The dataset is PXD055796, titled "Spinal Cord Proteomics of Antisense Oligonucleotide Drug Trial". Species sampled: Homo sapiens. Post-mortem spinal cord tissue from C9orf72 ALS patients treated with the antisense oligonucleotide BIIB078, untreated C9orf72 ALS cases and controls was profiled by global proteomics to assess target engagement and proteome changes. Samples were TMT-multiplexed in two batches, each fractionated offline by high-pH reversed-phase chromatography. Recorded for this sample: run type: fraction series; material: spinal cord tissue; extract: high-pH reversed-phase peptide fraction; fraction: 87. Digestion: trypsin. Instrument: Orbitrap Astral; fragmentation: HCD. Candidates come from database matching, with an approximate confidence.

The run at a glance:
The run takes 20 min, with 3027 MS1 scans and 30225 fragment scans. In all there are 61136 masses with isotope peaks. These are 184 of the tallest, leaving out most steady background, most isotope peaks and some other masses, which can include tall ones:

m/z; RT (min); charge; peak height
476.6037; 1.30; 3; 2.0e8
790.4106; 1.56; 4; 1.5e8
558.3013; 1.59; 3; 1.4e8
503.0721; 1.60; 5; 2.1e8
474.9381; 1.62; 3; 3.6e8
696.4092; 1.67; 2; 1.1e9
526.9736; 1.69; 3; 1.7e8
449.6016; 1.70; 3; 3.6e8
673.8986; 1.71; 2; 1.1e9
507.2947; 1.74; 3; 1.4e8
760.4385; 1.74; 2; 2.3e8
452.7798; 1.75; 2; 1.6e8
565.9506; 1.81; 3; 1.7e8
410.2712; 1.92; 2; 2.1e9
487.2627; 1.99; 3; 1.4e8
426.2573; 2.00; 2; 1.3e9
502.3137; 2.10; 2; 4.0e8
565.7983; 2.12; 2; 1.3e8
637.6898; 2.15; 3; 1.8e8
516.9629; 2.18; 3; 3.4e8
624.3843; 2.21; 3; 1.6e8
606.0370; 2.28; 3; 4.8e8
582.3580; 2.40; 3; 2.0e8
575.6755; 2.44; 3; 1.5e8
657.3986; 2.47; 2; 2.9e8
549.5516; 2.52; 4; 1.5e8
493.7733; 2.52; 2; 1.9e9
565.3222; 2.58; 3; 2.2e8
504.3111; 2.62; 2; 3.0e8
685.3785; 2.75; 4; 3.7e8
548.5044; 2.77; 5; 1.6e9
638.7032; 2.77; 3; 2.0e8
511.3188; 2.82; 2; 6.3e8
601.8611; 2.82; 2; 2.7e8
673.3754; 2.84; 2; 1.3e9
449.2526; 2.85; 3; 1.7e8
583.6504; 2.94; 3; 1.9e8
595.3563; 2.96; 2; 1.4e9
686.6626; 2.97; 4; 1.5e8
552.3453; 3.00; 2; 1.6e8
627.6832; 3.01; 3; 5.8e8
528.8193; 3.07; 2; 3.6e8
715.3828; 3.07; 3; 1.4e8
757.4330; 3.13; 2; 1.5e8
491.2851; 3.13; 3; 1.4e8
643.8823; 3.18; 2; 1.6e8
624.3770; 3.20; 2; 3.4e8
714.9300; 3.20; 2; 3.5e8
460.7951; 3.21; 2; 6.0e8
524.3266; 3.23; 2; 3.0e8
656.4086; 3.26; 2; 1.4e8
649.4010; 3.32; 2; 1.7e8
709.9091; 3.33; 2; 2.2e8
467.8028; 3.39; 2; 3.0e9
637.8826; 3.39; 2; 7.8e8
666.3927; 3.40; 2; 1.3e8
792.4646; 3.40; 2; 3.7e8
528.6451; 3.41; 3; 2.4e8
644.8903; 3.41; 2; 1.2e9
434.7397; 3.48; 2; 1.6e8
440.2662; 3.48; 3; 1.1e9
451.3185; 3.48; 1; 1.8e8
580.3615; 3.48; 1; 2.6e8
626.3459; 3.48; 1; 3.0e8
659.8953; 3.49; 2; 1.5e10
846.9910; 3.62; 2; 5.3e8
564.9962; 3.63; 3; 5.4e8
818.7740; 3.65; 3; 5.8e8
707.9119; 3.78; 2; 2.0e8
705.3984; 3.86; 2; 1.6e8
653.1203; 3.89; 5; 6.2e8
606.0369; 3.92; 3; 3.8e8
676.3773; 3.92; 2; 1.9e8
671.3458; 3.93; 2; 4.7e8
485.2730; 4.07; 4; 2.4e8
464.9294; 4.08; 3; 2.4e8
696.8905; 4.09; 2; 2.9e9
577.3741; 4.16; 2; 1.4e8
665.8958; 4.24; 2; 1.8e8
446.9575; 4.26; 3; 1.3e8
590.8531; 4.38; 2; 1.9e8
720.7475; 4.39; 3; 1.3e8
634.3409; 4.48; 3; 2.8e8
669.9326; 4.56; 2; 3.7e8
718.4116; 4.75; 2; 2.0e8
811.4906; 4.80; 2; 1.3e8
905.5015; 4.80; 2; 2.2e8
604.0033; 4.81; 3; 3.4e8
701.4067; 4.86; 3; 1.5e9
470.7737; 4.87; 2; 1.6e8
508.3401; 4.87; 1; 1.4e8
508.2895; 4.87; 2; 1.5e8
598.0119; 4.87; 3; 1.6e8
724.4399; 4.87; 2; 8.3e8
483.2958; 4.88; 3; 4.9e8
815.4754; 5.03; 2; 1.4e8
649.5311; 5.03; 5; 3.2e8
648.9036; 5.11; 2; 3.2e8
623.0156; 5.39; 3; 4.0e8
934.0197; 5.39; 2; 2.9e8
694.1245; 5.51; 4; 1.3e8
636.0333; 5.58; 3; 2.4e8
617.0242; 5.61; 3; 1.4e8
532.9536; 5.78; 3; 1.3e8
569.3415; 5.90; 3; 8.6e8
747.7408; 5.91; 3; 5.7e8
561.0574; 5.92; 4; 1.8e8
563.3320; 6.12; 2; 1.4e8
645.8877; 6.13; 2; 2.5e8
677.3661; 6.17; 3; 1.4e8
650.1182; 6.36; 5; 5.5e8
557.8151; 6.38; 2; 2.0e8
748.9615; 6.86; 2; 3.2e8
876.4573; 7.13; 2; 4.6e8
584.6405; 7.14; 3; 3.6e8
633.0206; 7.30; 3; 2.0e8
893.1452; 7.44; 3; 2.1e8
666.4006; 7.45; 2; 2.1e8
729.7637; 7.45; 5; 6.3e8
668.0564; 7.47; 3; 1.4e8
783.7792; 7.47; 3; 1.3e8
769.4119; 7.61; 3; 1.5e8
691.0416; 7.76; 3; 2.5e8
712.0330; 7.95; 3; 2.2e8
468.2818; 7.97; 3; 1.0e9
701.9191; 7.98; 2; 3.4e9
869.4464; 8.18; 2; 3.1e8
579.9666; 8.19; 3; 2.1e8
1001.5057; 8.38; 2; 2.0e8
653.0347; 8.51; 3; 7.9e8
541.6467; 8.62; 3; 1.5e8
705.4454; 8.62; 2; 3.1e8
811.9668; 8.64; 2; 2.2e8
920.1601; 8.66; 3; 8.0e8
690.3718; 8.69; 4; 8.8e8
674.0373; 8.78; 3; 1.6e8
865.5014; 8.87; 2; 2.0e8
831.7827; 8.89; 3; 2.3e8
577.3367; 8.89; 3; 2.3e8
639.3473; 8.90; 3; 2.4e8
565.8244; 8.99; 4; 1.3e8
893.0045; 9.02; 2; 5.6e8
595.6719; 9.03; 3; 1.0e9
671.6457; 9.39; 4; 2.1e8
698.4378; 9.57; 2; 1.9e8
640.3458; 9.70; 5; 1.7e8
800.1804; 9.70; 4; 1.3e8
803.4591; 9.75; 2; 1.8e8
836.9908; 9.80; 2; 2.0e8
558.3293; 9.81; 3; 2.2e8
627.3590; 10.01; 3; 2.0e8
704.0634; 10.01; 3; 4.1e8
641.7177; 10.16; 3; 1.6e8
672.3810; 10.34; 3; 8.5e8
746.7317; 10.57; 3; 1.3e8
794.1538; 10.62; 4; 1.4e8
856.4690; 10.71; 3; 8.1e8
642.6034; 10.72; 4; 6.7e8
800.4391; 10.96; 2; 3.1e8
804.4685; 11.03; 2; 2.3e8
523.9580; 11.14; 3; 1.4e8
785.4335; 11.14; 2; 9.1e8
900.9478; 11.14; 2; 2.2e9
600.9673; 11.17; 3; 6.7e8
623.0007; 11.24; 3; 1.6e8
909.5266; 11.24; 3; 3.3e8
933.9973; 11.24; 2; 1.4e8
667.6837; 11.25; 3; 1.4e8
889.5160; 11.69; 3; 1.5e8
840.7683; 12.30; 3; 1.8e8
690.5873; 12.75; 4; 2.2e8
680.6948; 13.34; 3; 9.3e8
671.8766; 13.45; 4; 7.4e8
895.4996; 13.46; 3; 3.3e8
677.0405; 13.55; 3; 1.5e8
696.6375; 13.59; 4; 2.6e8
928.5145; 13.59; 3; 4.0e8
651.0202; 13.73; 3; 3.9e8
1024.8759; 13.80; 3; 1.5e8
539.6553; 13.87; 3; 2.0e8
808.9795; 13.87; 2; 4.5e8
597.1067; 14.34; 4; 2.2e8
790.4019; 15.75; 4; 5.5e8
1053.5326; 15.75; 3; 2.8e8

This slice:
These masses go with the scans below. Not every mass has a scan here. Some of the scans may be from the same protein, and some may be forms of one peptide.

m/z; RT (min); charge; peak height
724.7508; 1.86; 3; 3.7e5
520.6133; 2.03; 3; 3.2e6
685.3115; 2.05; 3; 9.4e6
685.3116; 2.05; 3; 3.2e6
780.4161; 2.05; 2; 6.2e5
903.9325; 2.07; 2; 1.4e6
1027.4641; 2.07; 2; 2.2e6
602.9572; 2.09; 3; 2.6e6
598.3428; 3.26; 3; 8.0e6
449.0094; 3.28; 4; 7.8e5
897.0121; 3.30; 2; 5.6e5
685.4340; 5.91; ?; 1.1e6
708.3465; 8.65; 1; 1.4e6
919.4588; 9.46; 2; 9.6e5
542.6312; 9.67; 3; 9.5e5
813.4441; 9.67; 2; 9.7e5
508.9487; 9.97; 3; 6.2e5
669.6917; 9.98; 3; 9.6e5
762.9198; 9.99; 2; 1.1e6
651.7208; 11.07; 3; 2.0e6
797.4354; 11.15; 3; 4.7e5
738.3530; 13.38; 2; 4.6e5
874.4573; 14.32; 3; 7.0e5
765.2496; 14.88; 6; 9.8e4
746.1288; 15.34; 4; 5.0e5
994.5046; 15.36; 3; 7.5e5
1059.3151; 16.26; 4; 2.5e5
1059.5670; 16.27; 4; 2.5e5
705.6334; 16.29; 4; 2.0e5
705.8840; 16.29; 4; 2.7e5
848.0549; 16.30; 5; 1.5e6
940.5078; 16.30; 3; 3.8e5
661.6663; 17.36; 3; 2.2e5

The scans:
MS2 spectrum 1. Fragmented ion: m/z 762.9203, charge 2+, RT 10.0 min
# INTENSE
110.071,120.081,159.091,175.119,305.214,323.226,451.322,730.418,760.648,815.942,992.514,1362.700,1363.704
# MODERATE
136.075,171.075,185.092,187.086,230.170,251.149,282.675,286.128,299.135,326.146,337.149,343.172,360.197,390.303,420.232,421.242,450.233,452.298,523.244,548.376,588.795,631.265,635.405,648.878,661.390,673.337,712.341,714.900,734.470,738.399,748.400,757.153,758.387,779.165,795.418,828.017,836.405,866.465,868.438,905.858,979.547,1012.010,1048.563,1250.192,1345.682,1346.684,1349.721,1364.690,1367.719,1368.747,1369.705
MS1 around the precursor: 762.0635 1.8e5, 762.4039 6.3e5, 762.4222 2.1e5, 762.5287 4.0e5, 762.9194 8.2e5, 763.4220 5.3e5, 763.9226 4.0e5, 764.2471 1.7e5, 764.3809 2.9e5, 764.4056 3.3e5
Interpretation: [TMTpro]-LDFDALSVGQR
ID confidence: 99%
Source protein: Isoform LCRMP-4 of Dihydropyrimidinase-related protein 3 (DPYSL3, Q14195-2)
Assignments: y1 +R (175.119) | y3 +GQ (360.197) | y7 (730.418) | y9 +FD (992.514) | b4 (795.418) | b6 +AL (979.547) | y3-NH3 (343.172) | b7-H2O (1048.563) | a1 (390.303) | Imm-F (120.081) | tag ion (305.214)

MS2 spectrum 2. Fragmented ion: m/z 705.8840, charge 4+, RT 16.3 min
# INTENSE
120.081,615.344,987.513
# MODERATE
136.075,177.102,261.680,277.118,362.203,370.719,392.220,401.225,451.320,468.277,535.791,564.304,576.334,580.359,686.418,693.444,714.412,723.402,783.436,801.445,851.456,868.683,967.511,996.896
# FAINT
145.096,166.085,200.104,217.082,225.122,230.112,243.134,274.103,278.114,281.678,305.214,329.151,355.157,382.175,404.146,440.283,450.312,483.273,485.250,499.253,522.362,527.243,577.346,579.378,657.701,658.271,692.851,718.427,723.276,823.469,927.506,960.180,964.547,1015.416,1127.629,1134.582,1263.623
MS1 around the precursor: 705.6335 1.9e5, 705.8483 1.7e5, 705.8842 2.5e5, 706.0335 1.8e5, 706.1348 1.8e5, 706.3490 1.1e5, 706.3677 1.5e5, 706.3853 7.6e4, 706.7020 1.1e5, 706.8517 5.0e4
Interpretation: [TMTpro]-AEAFQLYQEAAQLDMLLEK[TMTpro] with an M+1 precursor
ID confidence: 90%
Source protein: Flotillin-1 (FLOT1, O75955)
Assignments: y1 +K[TMTpro] (451.320) | y2 +E (580.359) | y3 +L (693.444) | b3 +[TMTpro]-AEA (576.334) | b4 +F (723.402) | b5 +Q (851.456) | b6 +L (964.547) | y2-H2O²⁺ (281.678) | a5 (823.469) | Imm-F (120.081) | Imm-Y (136.075) | tag ion (305.214)

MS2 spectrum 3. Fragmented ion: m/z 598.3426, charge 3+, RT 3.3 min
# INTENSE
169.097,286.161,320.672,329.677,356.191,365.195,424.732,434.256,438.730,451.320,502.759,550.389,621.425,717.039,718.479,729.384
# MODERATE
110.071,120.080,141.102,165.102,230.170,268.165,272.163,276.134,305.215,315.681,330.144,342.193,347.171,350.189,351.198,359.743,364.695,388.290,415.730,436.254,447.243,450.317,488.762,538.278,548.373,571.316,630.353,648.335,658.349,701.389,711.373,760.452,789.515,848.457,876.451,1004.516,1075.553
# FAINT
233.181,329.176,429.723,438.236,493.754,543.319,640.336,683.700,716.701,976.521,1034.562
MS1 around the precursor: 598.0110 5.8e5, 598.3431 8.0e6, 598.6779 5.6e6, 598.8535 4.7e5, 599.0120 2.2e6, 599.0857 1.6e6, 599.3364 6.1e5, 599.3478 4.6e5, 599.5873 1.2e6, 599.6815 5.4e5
Interpretation: [TMTpro]-EHSAFQAPAVK[TMTpro]
ID confidence: 99%
Source protein: Translocating chain-associated membrane protein 1 (TRAM1, Q15629)
Assignments: y1 +K[TMTpro] (451.320) | y2 +V (550.389) | y3 +A (621.425) | y4 +P (718.479) | y4²⁺ (359.743) | y5 +A (789.515) | b1 +[TMTpro]-E (434.256) | b2 +H (571.316) | b2²⁺ (286.161) | b3 +S (658.349) | b3²⁺ (329.677) | b4 +A (729.384) | b4²⁺ (365.195) | b5 +F (876.451) | b5²⁺ (438.730) | b6 +Q (1004.516) | b6²⁺ (502.759) | b7 +A (1075.553) | b7²⁺ (538.278) | b3-H2O (640.336) | b3-H2O²⁺ (320.672) | b4-H2O (711.373) | b4-H2O²⁺ (356.191) | b5-H2O²⁺ (429.723) | b6-H2O²⁺ (493.754) | a2 (543.319) | a3 (630.353) | a4 (701.389) | a5 (848.457) | a6 (976.521) | int(AP-CO) (141.102) | int(AP) (169.097) | int(PAV) (268.165) | int(FQ) (276.134) | int(AFQ) (347.171) | Imm-H (110.071) | Imm-F (120.080) | tag ion (305.215)

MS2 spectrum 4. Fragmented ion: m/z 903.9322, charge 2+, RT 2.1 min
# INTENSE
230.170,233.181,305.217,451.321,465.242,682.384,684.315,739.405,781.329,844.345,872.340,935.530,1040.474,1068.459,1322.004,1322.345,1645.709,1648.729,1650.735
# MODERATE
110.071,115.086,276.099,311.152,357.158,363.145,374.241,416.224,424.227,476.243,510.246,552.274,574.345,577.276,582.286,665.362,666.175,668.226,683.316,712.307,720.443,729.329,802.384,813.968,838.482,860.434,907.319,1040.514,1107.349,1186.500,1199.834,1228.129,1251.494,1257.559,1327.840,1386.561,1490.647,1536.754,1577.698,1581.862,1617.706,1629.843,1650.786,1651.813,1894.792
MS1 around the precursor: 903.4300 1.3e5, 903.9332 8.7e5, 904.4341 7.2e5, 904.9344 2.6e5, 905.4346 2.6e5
Interpretation: [TMTpro]-C[Carbamidomethyl]SC[Carbamidomethyl]C[Carbamidomethyl]PVGC[Carbamidomethyl]AK[TMTpro]
ID confidence: 99%
Source protein: Metallothionein-1E (MT1E, P04732) (or a close relative)
Assignments: y1 +K[TMTpro] (451.321) | y3 +C[Carbamidomethyl]A (682.384) | y4 +G (739.405) | y5 +V (838.482) | y6 +P (935.530) | b1 +[TMTpro]-C[Carbamidomethyl] (465.242) | b2 +S (552.274) | b3 +C[Carbamidomethyl] (712.307) | b4 +C[Carbamidomethyl] (872.340) | b6 +PV (1068.459) | y3-NH3 (665.362) | a3 (684.315) | a4 (844.345) | int(C[Carbamidomethyl]PV) (357.158)

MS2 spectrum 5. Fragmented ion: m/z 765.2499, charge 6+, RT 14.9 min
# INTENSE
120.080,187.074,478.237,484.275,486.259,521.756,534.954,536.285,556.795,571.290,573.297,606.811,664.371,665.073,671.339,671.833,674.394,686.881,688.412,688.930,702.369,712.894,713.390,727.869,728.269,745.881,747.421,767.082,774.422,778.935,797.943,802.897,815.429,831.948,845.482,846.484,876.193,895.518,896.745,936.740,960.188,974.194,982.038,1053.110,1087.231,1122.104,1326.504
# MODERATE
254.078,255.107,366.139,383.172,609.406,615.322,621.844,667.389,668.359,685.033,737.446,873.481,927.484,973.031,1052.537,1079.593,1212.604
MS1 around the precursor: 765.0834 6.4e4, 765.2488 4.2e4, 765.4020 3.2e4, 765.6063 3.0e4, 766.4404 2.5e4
Interpretation: [TMTpro]-QVHDEEVAELLATLQASSQAAAEVDVTVAK[TMTpro]PDLTSALR with an M+2 precursor
ID confidence: 60%
Source protein: Alpha-internexin (INA, Q16352), if the peptide is right
Assignments: y10²⁺ (688.412) | y14²⁺ (895.518) | b6²⁺ (521.756) | b7²⁺ +V (571.290) | b8 +A (1212.604) | b8²⁺ (606.811) | b9²⁺ +E (671.339) | b10²⁺ +L (727.869)

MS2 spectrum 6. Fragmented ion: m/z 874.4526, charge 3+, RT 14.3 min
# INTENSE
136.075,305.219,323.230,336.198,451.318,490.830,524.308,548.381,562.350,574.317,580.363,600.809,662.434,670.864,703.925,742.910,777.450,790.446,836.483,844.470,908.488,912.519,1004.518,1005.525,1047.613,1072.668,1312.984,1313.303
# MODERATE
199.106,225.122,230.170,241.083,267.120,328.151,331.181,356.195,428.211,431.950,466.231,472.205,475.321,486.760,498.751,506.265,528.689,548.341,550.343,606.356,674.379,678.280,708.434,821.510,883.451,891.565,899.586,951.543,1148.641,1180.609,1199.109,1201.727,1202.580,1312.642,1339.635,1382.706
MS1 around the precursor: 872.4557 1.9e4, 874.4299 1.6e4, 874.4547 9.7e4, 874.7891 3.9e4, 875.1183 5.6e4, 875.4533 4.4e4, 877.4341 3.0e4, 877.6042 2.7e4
Interpretation: [TMTpro]-LMLDMYELC[Carbamidomethyl]TPELQEK[TMTpro]
ID confidence: 99%
Source protein: Ubiquitin carboxyl-terminal hydrolase 14 (USP14, P54578)
Assignments: y1 +K[TMTpro] (451.318) | y2 +E (580.363) | y3 +Q (708.434) | y4 +L (821.510) | y6 +PE (1047.613) | y6²⁺ (524.308) | y7 +T (1148.641) | b3 +[TMTpro]-LML (662.434) | b4 +D (777.450) | b5 +M (908.488) | y2-H2O (562.350) | int(TPE) (328.151) | Imm-Y (136.075)

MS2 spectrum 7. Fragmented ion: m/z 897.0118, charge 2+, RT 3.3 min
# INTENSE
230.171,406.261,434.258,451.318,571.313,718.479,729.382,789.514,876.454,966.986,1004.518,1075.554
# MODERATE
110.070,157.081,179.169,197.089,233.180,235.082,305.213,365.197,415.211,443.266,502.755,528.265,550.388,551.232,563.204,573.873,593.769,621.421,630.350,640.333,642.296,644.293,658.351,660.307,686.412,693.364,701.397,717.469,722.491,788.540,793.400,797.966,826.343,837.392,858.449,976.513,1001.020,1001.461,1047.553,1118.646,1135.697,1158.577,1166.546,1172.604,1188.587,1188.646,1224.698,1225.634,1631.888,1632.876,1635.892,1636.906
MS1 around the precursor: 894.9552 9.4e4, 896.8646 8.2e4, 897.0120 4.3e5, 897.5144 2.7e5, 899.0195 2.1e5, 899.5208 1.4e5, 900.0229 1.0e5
Same neutral mass as scan 3, in a different charge state and at about the same time. Shared peaks include scan 3's b6, b6²⁺, b7, y1, y2, y3, y4 and y5.
Interpretation: [TMTpro]-EHSAFQAPAVK[TMTpro]
ID confidence: 99%
Source protein: Translocating chain-associated membrane protein 1 (TRAM1, Q15629)
Assignments: y1 +K[TMTpro] (451.318) | y2 +V (550.388) | y3 +A (621.421) | y4 +P (718.479) | y5 +A (789.514) | y8 +AFQ (1135.697) | b1 +[TMTpro]-E (434.258) | b2 +H (571.313) | b3 +S (658.351) | b4 +A (729.382) | b5 +F (876.454) | b6 +Q (1004.518) | b6²⁺ (502.755) | b7 +A (1075.554) | b8 +P (1172.604) | y8-NH3 (1118.646) | b3-H2O (640.333) | b5-H2O (858.449) | b9-H2O (1225.634) | a1 (406.261) | a3 (630.350) | a6 (976.513) | a7 (1047.553) | Imm-H (110.070) | tag ion (305.213)

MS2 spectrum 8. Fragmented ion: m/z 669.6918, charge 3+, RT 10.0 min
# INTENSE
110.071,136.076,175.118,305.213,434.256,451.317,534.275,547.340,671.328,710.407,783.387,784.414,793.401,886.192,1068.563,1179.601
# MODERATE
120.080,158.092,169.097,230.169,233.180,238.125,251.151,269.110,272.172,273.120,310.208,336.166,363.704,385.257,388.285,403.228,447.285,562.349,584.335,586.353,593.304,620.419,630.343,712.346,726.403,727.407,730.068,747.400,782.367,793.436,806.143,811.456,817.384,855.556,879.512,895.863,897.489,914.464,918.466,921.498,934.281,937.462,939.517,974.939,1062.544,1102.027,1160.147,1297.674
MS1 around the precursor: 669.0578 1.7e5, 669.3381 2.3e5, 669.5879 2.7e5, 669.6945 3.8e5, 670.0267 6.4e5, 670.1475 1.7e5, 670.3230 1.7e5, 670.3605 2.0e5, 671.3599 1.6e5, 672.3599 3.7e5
Interpretation: [TMTpro]-ELYTQNGILHMLDR
ID confidence: 99%
Source protein: RNA polymerase II subunit A C-terminal domain phosphatase SSU72 (SSU72, Q9NP77)
Assignments: y1 +R (175.118) | y3 +LD (403.228) | y4 +M (534.275) | y5 +H (671.328) | y5²⁺ (336.166) | y6 +L (784.414) | y7 +I (897.489) | y9 +NG (1068.563) | y11 +TQ (1297.674) | b1 +[TMTpro]-E (434.256) | b2 +L (547.340) | b3 +Y (710.407) | b4 +T (811.456) | b5 +Q (939.517) | y1-NH3 (158.092) | y2-NH3 (273.120) | y10-NH3 (1179.601) | b4-H2O (793.436) | b5-H2O (921.498) | int(LH) (251.151) | Imm-H (110.071) | Imm-Y (136.076) | tag ion (305.213)

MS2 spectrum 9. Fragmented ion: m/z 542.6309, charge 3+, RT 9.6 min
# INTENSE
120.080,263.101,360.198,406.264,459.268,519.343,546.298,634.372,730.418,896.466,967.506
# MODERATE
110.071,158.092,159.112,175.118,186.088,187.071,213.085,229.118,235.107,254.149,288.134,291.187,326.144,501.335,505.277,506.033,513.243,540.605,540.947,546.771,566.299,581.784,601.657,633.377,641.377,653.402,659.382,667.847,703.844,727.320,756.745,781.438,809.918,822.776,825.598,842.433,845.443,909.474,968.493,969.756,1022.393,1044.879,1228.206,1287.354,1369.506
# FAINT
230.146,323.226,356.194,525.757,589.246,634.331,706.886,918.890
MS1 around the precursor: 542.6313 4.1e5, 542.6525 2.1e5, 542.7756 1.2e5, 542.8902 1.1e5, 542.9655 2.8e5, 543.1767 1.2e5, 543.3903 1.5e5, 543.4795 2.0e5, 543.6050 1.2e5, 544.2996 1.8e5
Against scan 1, the neutral mass is about 101.04 Da heavier. Recurring here: scan 1's y1, y3 and y7. Shifted by that mass: scan 1's b4 to 896.466 (b5 here).
Interpretation: [TMTpro]-TLDFDALSVGQR
ID confidence: 99%
Source protein: Isoform LCRMP-4 of Dihydropyrimidinase-related protein 3 (DPYSL3, Q14195-2)
Assignments: y1 +R (175.118) | y3 +GQ (360.198) | y4 +V (459.268) | y5 +S (546.298) | y6 +L (659.382) | y7 +A (730.418) | y8 +D (845.443) | b1 +[TMTpro]-T (406.264) | b2 +L (519.343) | b3 +D (634.372) | b4 +F (781.438) | b5 +D (896.466) | b6 +A (967.506) | y1-NH3 (158.092) | y6-H2O (641.377) | b2-H2O (501.335) | int(GQ) (186.088) | int(DA) (187.071) | int(LD) (229.118) | int(DF-CO) (235.107) | int(DF) (263.101) | Imm-F (120.080)

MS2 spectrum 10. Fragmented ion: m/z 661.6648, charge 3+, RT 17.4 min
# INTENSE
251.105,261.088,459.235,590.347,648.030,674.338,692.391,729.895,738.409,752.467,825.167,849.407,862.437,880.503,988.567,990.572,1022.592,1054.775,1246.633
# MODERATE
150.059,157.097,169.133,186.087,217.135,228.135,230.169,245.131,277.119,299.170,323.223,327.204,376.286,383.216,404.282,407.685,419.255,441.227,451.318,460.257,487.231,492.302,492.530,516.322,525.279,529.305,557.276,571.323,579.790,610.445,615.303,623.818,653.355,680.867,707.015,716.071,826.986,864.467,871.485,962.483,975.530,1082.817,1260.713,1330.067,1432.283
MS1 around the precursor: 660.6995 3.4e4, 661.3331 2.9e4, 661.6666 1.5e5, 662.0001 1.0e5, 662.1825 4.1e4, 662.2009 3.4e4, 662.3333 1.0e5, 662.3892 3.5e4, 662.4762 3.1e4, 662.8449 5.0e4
Interpretation: [TMTpro]-NNSNDIVNAIMELTM
ID confidence: 90%
Source protein: Nascent polypeptide-associated complex subunit alpha (NACA, Q13765)
Assignments: y1 +M (150.059) | y2 +T (251.105) | b1 +[TMTpro]-N (419.255) | b5 (849.407) | b6 +I (962.483) | b9 +VNA (1246.633)

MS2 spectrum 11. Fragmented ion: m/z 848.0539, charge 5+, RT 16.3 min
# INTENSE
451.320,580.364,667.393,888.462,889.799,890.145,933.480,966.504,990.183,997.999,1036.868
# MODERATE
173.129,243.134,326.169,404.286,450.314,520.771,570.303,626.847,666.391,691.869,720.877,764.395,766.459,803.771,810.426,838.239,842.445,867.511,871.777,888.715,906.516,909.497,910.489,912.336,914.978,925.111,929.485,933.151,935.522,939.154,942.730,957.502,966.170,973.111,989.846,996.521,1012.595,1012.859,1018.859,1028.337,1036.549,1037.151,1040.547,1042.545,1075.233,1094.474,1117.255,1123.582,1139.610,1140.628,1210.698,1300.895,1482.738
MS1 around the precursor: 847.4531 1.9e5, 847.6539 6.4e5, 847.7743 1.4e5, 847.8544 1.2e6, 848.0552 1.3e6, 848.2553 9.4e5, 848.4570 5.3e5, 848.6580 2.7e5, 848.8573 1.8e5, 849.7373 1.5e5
Interpretation: [TMTpro]-VFDSGVMVIELQSHK[TMTpro]EEEMVASALETVSEK[TMTpro] with an M+2 precursor
ID confidence: 95%
Source protein: Vacuolar protein-sorting-associated protein 36 (VPS36, Q86VN1)
Assignments: y1 +K[TMTpro] (451.320) | y2 +E (580.364) | y3 +S (667.393) | y4 +V (766.459) | y5 +T (867.511) | y17³⁺ (842.445) | b1 +[TMTpro]-V (404.286) | b3 +FD (666.391) | b5 +SG (810.426) | b6 +V (909.497) | b7 +M (1040.547) | b8 +V (1139.610) | b19³⁺ (933.151) | b20³⁺ +V (966.170) | b21³⁺ +A (989.846) | b22³⁺ +S (1018.859) | b23³⁺ +A (1042.545) | b14-H2O²⁺ (914.978) | b19³⁺ iso1 (933.480) | b20³⁺ iso1 (966.504) | b21³⁺ iso1 (990.183)

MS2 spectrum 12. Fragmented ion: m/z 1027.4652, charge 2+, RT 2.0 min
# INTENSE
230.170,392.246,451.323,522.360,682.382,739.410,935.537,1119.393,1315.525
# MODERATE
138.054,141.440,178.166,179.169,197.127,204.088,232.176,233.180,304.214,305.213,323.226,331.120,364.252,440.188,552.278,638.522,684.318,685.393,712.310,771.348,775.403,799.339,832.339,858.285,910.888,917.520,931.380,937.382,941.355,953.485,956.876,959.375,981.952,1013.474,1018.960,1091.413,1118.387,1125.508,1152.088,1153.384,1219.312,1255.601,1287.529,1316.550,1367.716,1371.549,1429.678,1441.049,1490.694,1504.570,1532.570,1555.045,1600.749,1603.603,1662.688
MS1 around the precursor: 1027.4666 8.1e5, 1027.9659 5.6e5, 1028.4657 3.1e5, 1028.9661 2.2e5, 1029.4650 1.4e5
Relative to scan 4, this peptide measures about 247.07 Da heavier. The two peak together, so the shorter may have broken off the longer in the ion source. Recurring here: scan 4's y1, y3, y4 and y6. Shifted by that mass: scan 4's b1 to 712.310 (b3 here), b2 to 799.339 (b4 here), b3 to 959.375 (b5 here), b4 to 1119.393 (b6 here), b6 to 1315.525 (b8 here).
Interpretation: [TMTpro]-SC[Carbamidomethyl]C[Carbamidomethyl]SC[Carbamidomethyl]C[Carbamidomethyl]PVGC[Carbamidomethyl]AK[TMTpro]
ID confidence: 99%
Source protein: Metallothionein-1E (MT1E, P04732) (or a close relative)
Assignments: y1 +K[TMTpro] (451.323) | y2 +A (522.360) | y3 +C[Carbamidomethyl] (682.382) | y4 +G (739.410) | y6 +PV (935.537) | y8 +C[Carbamidomethyl]C[Carbamidomethyl] (1255.601) | y11 +C[Carbamidomethyl]C[Carbamidomethyl]S (1662.688) | b1 +[TMTpro]-S (392.246) | b2 +C[Carbamidomethyl] (552.278) | b3 +C[Carbamidomethyl] (712.310) | b4 +S (799.339) | b5 +C[Carbamidomethyl] (959.375) | b6 +C[Carbamidomethyl] (1119.393) | b8 +PV (1315.525) | b10 +GC[Carbamidomethyl] (1532.570) | b11 +A (1603.603) | b5-H2O (941.355) | a1 (364.252) | a3 (684.318) | a4 (771.348) | a5 (931.380) | a6 (1091.413) | a8 (1287.529) | precursor-NH3²⁺ (1018.960) | int(PV) (197.127) | tag ion (305.213)

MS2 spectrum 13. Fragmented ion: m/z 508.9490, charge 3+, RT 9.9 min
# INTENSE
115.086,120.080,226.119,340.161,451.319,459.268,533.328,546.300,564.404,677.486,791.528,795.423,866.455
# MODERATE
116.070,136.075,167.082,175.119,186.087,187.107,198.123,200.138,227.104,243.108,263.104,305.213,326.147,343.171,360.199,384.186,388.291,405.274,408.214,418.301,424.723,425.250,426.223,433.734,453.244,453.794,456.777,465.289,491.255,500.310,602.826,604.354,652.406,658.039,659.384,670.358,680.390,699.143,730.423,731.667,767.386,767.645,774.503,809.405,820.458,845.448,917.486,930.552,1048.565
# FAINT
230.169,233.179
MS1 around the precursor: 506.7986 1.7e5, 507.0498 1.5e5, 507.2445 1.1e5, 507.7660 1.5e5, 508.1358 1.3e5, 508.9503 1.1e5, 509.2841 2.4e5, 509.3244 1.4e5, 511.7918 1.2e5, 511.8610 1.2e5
Same neutral mass as scan 1, in a different charge state and at about the same time. Recurring here: scan 1's b4, y1, y3 and y7.
Interpretation: [TMTpro]-LDFDALSVGQR
ID confidence: 99%
Source protein: Isoform LCRMP-4 of Dihydropyrimidinase-related protein 3 (DPYSL3, Q14195-2)
Assignments: y1 +R (175.119) | y3 +GQ (360.199) | y4 +V (459.268) | y5 +S (546.300) | y6 +L (659.384) | y7 +A (730.423) | y8 +D (845.448) | b1 +[TMTpro]-L (418.301) | b2 +D (533.328) | b3 +F (680.390) | b4 +D (795.423) | b5 +A (866.455) | y3-NH3 (343.171) | b7-H2O (1048.565) | a3 (652.406) | Imm-F (120.080) | tag ion (305.213)

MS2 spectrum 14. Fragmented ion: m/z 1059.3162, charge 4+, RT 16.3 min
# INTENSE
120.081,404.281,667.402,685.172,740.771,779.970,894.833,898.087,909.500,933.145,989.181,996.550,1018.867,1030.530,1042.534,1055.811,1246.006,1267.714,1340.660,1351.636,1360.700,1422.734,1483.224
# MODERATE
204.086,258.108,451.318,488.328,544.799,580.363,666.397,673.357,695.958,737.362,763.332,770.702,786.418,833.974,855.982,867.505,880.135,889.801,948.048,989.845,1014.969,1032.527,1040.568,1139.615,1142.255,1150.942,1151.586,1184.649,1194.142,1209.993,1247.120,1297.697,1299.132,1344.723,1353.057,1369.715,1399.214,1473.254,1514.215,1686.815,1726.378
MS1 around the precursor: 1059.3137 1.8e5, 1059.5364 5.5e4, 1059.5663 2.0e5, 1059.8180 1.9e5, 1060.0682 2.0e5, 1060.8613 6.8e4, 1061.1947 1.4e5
Interpretation: [TMTpro]-VFDSGVMVIELQSHK[TMTpro]EEEMVASALETVSEK[TMTpro]
ID confidence: 90%
Source protein: Vacuolar protein-sorting-associated protein 36 (VPS36, Q86VN1)
Assignments: y1 +K[TMTpro] (451.318) | y2 +E (580.363) | y3 +S (667.402) | y5 +TV (867.505) | y6 +E (996.550) | y9 +SAL (1267.714) | b1 +[TMTpro]-V (404.281) | b6 (909.500) | b8 +MV (1139.615) | b19²⁺ (1399.214) | b19³⁺ (933.145) | b21³⁺ +VA (989.845) | b22³⁺ +S (1018.867) | b23³⁺ +A (1042.534) | y18-H2O²⁺ (1297.697) | b26-NH3²⁺ (1726.378) | Imm-F (120.081)

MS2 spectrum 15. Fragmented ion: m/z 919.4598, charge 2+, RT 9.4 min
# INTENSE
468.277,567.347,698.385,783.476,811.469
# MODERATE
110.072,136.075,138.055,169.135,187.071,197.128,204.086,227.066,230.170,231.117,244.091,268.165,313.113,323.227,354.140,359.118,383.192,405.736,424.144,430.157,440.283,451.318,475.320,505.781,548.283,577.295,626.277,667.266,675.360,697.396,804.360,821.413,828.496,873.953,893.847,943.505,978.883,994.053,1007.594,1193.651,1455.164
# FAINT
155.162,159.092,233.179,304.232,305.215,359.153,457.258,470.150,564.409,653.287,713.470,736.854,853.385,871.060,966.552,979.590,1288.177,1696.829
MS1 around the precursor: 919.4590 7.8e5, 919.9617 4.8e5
Interpretation: unknown

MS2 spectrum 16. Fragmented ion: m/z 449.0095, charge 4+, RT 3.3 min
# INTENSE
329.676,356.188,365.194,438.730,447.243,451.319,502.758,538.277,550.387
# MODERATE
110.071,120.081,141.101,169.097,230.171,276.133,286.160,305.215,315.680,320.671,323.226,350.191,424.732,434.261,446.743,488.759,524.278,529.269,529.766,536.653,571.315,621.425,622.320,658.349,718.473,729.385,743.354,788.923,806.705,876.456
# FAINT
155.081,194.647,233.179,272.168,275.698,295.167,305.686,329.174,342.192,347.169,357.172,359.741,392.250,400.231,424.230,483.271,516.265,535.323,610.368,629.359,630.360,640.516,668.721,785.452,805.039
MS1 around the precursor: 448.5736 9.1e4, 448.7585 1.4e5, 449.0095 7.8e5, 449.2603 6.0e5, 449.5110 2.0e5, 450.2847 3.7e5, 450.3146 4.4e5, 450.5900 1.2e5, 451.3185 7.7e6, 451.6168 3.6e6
The same neutral mass as scan 7, at another charge and at about the same time. Shared peaks include that scan's b3, b4, b5, b6²⁺, y1, y2, y3 and y4.
Interpretation: [TMTpro]-EHSAFQAPAVK[TMTpro]
ID confidence: 99%
Source protein: Translocating chain-associated membrane protein 1 (TRAM1, Q15629)
Assignments: y1 +K[TMTpro] (451.319) | y2 +V (550.387) | y2²⁺ (275.698) | y3 +A (621.425) | y4 +P (718.473) | y4²⁺ (359.741) | b1 +[TMTpro]-E (434.261) | b2 +H (571.315) | b2²⁺ (286.160) | b3 +S (658.349) | b3²⁺ (329.676) | b4 +A (729.385) | b4²⁺ (365.194) | b5 +F (876.456) | b5²⁺ (438.730) | b6²⁺ +Q (502.758) | b7²⁺ +A (538.277) | b9²⁺ +PA (622.320) | b3-H2O²⁺ (320.671) | b4-H2O²⁺ (356.188) | b7-H2O²⁺ (529.269) | b7-NH3²⁺ (529.766) | a3 (630.360) | int(AP-CO) (141.101) | int(AP) (169.097) | int(FQ) (276.133) | int(AFQ) (347.169) | Imm-H (110.071) | Imm-F (120.081) | tag ion (305.215)

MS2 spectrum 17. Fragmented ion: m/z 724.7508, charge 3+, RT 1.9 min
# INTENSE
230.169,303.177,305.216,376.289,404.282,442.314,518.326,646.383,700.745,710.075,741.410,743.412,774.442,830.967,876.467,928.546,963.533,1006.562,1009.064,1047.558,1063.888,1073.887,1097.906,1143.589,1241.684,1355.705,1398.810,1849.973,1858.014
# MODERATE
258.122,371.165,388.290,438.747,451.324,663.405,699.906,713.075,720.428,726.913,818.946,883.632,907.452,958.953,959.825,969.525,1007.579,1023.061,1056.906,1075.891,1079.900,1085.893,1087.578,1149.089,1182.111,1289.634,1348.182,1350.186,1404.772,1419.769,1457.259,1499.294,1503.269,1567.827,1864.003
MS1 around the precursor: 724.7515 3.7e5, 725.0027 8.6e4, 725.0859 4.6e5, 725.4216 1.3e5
Interpretation: [TMTpro]-VNQQPN[Deamidated]TSDK[TMTpro]K[TMTpro]
ID confidence: 80%
Source protein: Ubiquitin carboxyl-terminal hydrolase 14 (USP14, P54578), if the peptide is right
Assignments: y1 +K[TMTpro] (451.324) | y2 +K[TMTpro] (883.632) | y2²⁺ (442.314) | y7 (1398.810) | y7²⁺ (699.906) | b1 +[TMTpro]-V (404.282) | b2 +N (518.326) | b3 +Q (646.383) | b4 +Q (774.442) | b7 +PN[Deamidated]T (1087.578) | b9 +SD (1289.634) | y10-NH3²⁺ (876.467) | a1 (376.289) | int(NQQ) (371.165) | tag ion (305.216)

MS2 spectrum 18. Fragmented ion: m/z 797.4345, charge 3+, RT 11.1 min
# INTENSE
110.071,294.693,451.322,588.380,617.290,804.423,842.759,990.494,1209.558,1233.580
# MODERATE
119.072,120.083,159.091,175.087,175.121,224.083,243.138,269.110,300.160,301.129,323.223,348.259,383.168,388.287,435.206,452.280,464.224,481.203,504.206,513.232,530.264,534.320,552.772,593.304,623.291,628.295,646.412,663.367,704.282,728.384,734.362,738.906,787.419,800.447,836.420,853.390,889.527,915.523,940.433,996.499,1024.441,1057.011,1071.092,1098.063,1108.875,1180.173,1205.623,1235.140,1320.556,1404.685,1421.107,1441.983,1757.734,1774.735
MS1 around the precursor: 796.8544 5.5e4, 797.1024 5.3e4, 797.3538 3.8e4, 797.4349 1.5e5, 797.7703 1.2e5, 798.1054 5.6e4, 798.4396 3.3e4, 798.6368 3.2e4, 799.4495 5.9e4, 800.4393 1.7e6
Interpretation: [TMTpro]-QENQWNELLETLHK[TMTpro]
ID confidence: 90%
Source protein: DENN domain-containing protein 1A (DENND1A, Q8TEH3)
Assignments: y1 +K[TMTpro] (451.322) | y2 +H (588.380) | y2²⁺ (294.693) | b4 (804.423) | b5 +W (990.494) | b7 +NE (1233.580) | a2 (534.320) | Imm-H (110.071) | Imm-W (159.091)

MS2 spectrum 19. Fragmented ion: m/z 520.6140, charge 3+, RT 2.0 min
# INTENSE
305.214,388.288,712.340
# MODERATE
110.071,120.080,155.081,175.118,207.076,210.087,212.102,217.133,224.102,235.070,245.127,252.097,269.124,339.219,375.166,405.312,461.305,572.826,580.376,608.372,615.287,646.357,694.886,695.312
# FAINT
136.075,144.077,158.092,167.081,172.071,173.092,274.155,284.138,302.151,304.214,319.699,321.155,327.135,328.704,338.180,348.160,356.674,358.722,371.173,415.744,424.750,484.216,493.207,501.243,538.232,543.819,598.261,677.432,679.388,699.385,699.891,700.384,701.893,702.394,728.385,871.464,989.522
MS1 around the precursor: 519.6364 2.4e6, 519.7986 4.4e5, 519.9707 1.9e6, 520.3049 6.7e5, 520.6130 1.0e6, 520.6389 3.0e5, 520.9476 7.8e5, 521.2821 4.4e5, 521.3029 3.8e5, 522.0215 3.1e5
Interpretation: NGPFK[TMTpro]PNYYR
ID confidence: 99%
Source protein: S-adenosylhomocysteine hydrolase-like protein 1 (AHCYL1, O43865) (or a close relative)
Assignments: y1 +R (175.118) | y2 +Y (338.180) | y3 +Y (501.243) | y4 +N (615.287) | y5 +P (712.340) | y5²⁺ (356.674) | y6²⁺ +K[TMTpro] (572.826) | y7²⁺ +F (646.357) | y8²⁺ +P (694.886) | b2 +NG (172.071) | b3 +P (269.124) | b5²⁺ +FK[TMTpro] (424.750) | y1-NH3 (158.092) | y2-NH3 (321.155) | y3-NH3 (484.216) | y4-NH3 (598.261) | y5-NH3 (695.312) | y5-NH3²⁺ (348.160) | b3-NH3 (252.097) | b5-H2O²⁺ (415.744) | a2 (144.077) | int(GP) (155.081) | int(PN) (212.102) | int(PF-CO) (217.133) | int(PF) (245.127) | int(GPF) (302.151) | int(YY) (327.135) | int(PNY) (375.166) | int(PNYY) (538.232) | int(FK[TMTpro]) (580.376) | int(PFK[TMTpro]) (677.432) | Imm-F (120.080) | Imm-Y (136.075) | tag ion (305.214)

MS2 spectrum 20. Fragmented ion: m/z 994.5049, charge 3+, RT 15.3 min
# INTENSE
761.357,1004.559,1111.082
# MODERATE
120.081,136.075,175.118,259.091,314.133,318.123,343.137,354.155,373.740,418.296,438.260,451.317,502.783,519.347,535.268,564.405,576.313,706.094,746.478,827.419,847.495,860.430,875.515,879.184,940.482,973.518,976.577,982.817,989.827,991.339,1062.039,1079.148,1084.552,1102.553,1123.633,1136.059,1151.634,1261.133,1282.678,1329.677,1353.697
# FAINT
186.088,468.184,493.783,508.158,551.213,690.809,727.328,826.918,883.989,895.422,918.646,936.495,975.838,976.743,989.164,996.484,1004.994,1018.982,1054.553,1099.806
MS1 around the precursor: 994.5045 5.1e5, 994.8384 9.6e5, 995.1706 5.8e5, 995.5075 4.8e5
Interpretation: [TMTpro]-LTNLEEFMAANNNLELVPESLC[Carbamidomethyl]R
ID confidence: 99%
Source protein: Protein flightless-1 homolog (FLII, Q13045)
Assignments: y1 +R (175.118) | y4 +SLC[Carbamidomethyl] (535.268) | y6 +PE (761.357) | y7 +V (860.430) | y8 +L (973.518) | y9 +E (1102.553) | y11 +NL (1329.677) | b1 +[TMTpro]-L (418.296) | b2 +T (519.347) | b4 +NL (746.478) | b5 +E (875.515) | b6 +E (1004.559) | b7 +F (1151.634) | b8 +M (1282.678) | b9 +A (1353.697) | y2-NH3 (318.123) | y9-H2O (1084.552) | a7 (1123.633) | int(AN) (186.088) | int(EE) (259.091) | int(PES) (314.133) | int(NNN) (343.137) | Imm-F (120.081)

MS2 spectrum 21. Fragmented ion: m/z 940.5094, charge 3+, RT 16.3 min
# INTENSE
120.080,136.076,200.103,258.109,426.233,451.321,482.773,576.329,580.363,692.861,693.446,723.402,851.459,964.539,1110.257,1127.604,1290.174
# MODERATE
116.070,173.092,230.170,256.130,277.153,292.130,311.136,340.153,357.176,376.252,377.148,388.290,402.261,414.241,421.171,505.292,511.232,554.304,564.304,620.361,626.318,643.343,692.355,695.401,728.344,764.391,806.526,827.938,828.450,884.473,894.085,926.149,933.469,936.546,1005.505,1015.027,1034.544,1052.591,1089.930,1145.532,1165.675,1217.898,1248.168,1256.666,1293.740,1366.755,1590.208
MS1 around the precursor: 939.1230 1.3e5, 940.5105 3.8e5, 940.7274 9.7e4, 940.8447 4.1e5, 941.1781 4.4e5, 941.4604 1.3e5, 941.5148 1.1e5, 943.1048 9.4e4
Interpretation: [TMTpro]-AEAFQLYQEAAQLDMLLEK[TMTpro]
ID confidence: 99%
Source protein: Flotillin-1 (FLOT1, O75955)
Assignments: y1 +K[TMTpro] (451.321) | y2 +E (580.363) | y3 +L (693.446) | y4 +L (806.526) | y6 +DM (1052.591) | y7 +L (1165.675) | y8 +Q (1293.740) | b1 +[TMTpro]-A (376.252) | b2 +E (505.292) | b3 +A (576.329) | b4 +F (723.402) | b5 +Q (851.459) | b6 +L (964.539) | b7 +Y (1127.604) | a4 (695.401) | a6 (936.546) | int(AQ) (200.103) | int(QE) (258.109) | int(LY) (277.153) | int(YQ) (292.130) | int(QLD) (357.176) | int(YQE) (421.171) | Imm-F (120.080) | Imm-Y (136.076)

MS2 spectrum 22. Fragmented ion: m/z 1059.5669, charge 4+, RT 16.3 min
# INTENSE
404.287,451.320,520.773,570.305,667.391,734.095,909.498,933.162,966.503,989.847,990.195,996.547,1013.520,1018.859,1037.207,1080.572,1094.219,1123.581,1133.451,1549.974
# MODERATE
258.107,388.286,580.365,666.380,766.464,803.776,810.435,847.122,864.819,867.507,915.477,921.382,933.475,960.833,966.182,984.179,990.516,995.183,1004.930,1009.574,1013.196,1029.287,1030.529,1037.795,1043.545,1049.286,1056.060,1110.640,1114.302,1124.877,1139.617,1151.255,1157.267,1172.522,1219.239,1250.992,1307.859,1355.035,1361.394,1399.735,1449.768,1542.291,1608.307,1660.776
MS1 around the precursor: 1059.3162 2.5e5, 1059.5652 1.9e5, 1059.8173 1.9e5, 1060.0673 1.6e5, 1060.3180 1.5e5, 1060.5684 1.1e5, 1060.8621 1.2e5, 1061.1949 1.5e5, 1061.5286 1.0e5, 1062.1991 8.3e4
Interpretation: [TMTpro]-VFDSGVMVIELQSHK[TMTpro]EEEMVASALETVSEK[TMTpro] with an M+1 precursor
ID confidence: 98%
Source protein: Vacuolar protein-sorting-associated protein 36 (VPS36, Q86VN1)
Assignments: y1 +K[TMTpro] (451.320) | y2 +E (580.365) | y3 +S (667.391) | y4 +V (766.464) | y5 +T (867.507) | y6 +E (996.547) | b1 +[TMTpro]-V (404.287) | b3 +FD (666.380) | b5 +SG (810.435) | b6 +V (909.498) | b8 +MV (1139.617) | b19³⁺ (933.162) | b20³⁺ +V (966.182) | b21³⁺ +A (989.847) | b22³⁺ +S (1018.859) | b14-NH3²⁺ (915.477)

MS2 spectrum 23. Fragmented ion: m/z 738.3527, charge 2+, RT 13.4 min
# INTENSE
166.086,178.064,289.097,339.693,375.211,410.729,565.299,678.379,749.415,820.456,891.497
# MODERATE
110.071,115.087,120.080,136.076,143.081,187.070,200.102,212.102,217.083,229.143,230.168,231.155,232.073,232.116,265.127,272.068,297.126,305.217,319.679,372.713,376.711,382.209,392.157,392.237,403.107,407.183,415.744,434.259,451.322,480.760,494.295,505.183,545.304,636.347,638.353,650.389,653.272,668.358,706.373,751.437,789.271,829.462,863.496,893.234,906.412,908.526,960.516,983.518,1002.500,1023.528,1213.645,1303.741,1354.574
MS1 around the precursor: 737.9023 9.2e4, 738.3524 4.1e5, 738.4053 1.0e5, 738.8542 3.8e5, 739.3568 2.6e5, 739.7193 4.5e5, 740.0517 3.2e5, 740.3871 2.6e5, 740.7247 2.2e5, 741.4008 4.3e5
Interpretation: [TMTpro]-EMLAAAC[Carbamidomethyl]QMF
ID confidence: 99%
Source protein: Flotillin-1 (FLOT1, O75955)
Assignments: y1 +F (166.086) | y2 +M (297.126) | b1 +[TMTpro]-E (434.259) | b2 +M (565.299) | b3 +L (678.379) | b4 +A (749.415) | b5 +A (820.456) | b6 +A (891.497) | a3 (650.389) | a6 (863.496) | Imm-F (120.080) | tag ion (305.217)

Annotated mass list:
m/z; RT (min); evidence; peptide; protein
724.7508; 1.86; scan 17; [TMTpro]-VNQQPN[Deamidated]TSDK[TMTpro]K[TMTpro] (uncertain); USP14, if the peptide is right
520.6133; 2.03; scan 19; NGPFK[TMTpro]PNYYR; AHCYL1 (or a close relative)
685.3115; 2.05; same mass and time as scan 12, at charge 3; [TMTpro]-SC[Carbamidomethyl]C[Carbamidomethyl]SC[Carbamidomethyl]C[Carbamidomethyl]PVGC[Carbamidomethyl]AK[TMTpro]; MT1E (or a close relative)
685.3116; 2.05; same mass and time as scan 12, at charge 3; [TMTpro]-SC[Carbamidomethyl]C[Carbamidomethyl]SC[Carbamidomethyl]C[Carbamidomethyl]PVGC[Carbamidomethyl]AK[TMTpro]; MT1E (or a close relative)
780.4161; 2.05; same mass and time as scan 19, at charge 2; NGPFK[TMTpro]PNYYR; AHCYL1 (or a close relative)
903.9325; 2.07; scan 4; [TMTpro]-C[Carbamidomethyl]SC[Carbamidomethyl]C[Carbamidomethyl]PVGC[Carbamidomethyl]AK[TMTpro]; MT1E (or a close relative)
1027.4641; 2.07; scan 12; [TMTpro]-SC[Carbamidomethyl]C[Carbamidomethyl]SC[Carbamidomethyl]C[Carbamidomethyl]PVGC[Carbamidomethyl]AK[TMTpro]; MT1E (or a close relative)
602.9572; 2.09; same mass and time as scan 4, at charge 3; [TMTpro]-C[Carbamidomethyl]SC[Carbamidomethyl]C[Carbamidomethyl]PVGC[Carbamidomethyl]AK[TMTpro]; MT1E (or a close relative)
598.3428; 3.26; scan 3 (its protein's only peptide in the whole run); [TMTpro]-EHSAFQAPAVK[TMTpro]; TRAM1 (rests on one peptide)
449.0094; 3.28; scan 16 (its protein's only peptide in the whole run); [TMTpro]-EHSAFQAPAVK[TMTpro]; TRAM1 (rests on one peptide)
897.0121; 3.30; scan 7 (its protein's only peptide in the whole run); [TMTpro]-EHSAFQAPAVK[TMTpro]; TRAM1 (rests on one peptide)
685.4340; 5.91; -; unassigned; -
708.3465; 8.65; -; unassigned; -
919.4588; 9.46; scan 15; unassigned; -
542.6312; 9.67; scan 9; [TMTpro]-TLDFDALSVGQR; DPYSL3
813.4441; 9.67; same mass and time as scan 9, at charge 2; [TMTpro]-TLDFDALSVGQR; DPYSL3
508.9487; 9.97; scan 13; [TMTpro]-LDFDALSVGQR; DPYSL3
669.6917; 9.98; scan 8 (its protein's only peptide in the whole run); [TMTpro]-ELYTQNGILHMLDR; SSU72 (rests on one peptide)
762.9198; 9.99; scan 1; [TMTpro]-LDFDALSVGQR; DPYSL3
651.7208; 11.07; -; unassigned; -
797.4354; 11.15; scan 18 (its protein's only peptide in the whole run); [TMTpro]-QENQWNELLETLHK[TMTpro]; DENND1A (rests on one peptide)
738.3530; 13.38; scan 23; [TMTpro]-EMLAAAC[Carbamidomethyl]QMF; FLOT1
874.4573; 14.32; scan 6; [TMTpro]-LMLDMYELC[Carbamidomethyl]TPELQEK[TMTpro]; USP14
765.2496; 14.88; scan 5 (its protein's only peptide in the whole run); [TMTpro]-QVHDEEVAELLATLQASSQAAAEVDVTVAK[TMTpro]PDLTSALR with an M+2 precursor (uncertain); INA, if the peptide is right (rests on one peptide)
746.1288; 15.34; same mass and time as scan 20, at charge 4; [TMTpro]-LTNLEEFMAANNNLELVPESLC[Carbamidomethyl]R; FLII
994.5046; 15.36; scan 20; [TMTpro]-LTNLEEFMAANNNLELVPESLC[Carbamidomethyl]R; FLII
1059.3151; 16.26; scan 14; [TMTpro]-VFDSGVMVIELQSHK[TMTpro]EEEMVASALETVSEK[TMTpro]; VPS36
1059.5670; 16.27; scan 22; [TMTpro]-VFDSGVMVIELQSHK[TMTpro]EEEMVASALETVSEK[TMTpro] with an M+1 precursor; VPS36
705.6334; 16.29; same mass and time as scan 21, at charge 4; [TMTpro]-AEAFQLYQEAAQLDMLLEK[TMTpro]; FLOT1
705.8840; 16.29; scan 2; [TMTpro]-AEAFQLYQEAAQLDMLLEK[TMTpro] with an M+1 precursor; FLOT1
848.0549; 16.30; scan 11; [TMTpro]-VFDSGVMVIELQSHK[TMTpro]EEEMVASALETVSEK[TMTpro] with an M+2 precursor; VPS36
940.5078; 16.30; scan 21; [TMTpro]-AEAFQLYQEAAQLDMLLEK[TMTpro]; FLOT1
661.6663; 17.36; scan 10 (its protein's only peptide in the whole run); [TMTpro]-NNSNDIVNAIMELTM; NACA (rests on one peptide)

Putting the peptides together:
- Scans 1, 9 and 13: 2 peptides of Isoform LCRMP-4 of Dihydropyrimidinase-related protein 3 (DPYSL3, Q14195-2). These scans cover residues 49-60 of its 684 residues.
- Scans 2, 21 and 23: 2 peptides of Flotillin-1 (FLOT1, O75955). These scans cover residues 79-88 and 342-360 of its 427 residues.
- Scans 4 and 12: 2 peptides of Metallothionein-1E (MT1E, P04732). These scans cover residues 32-43 of its 61 residues. Each could also come from a close relative.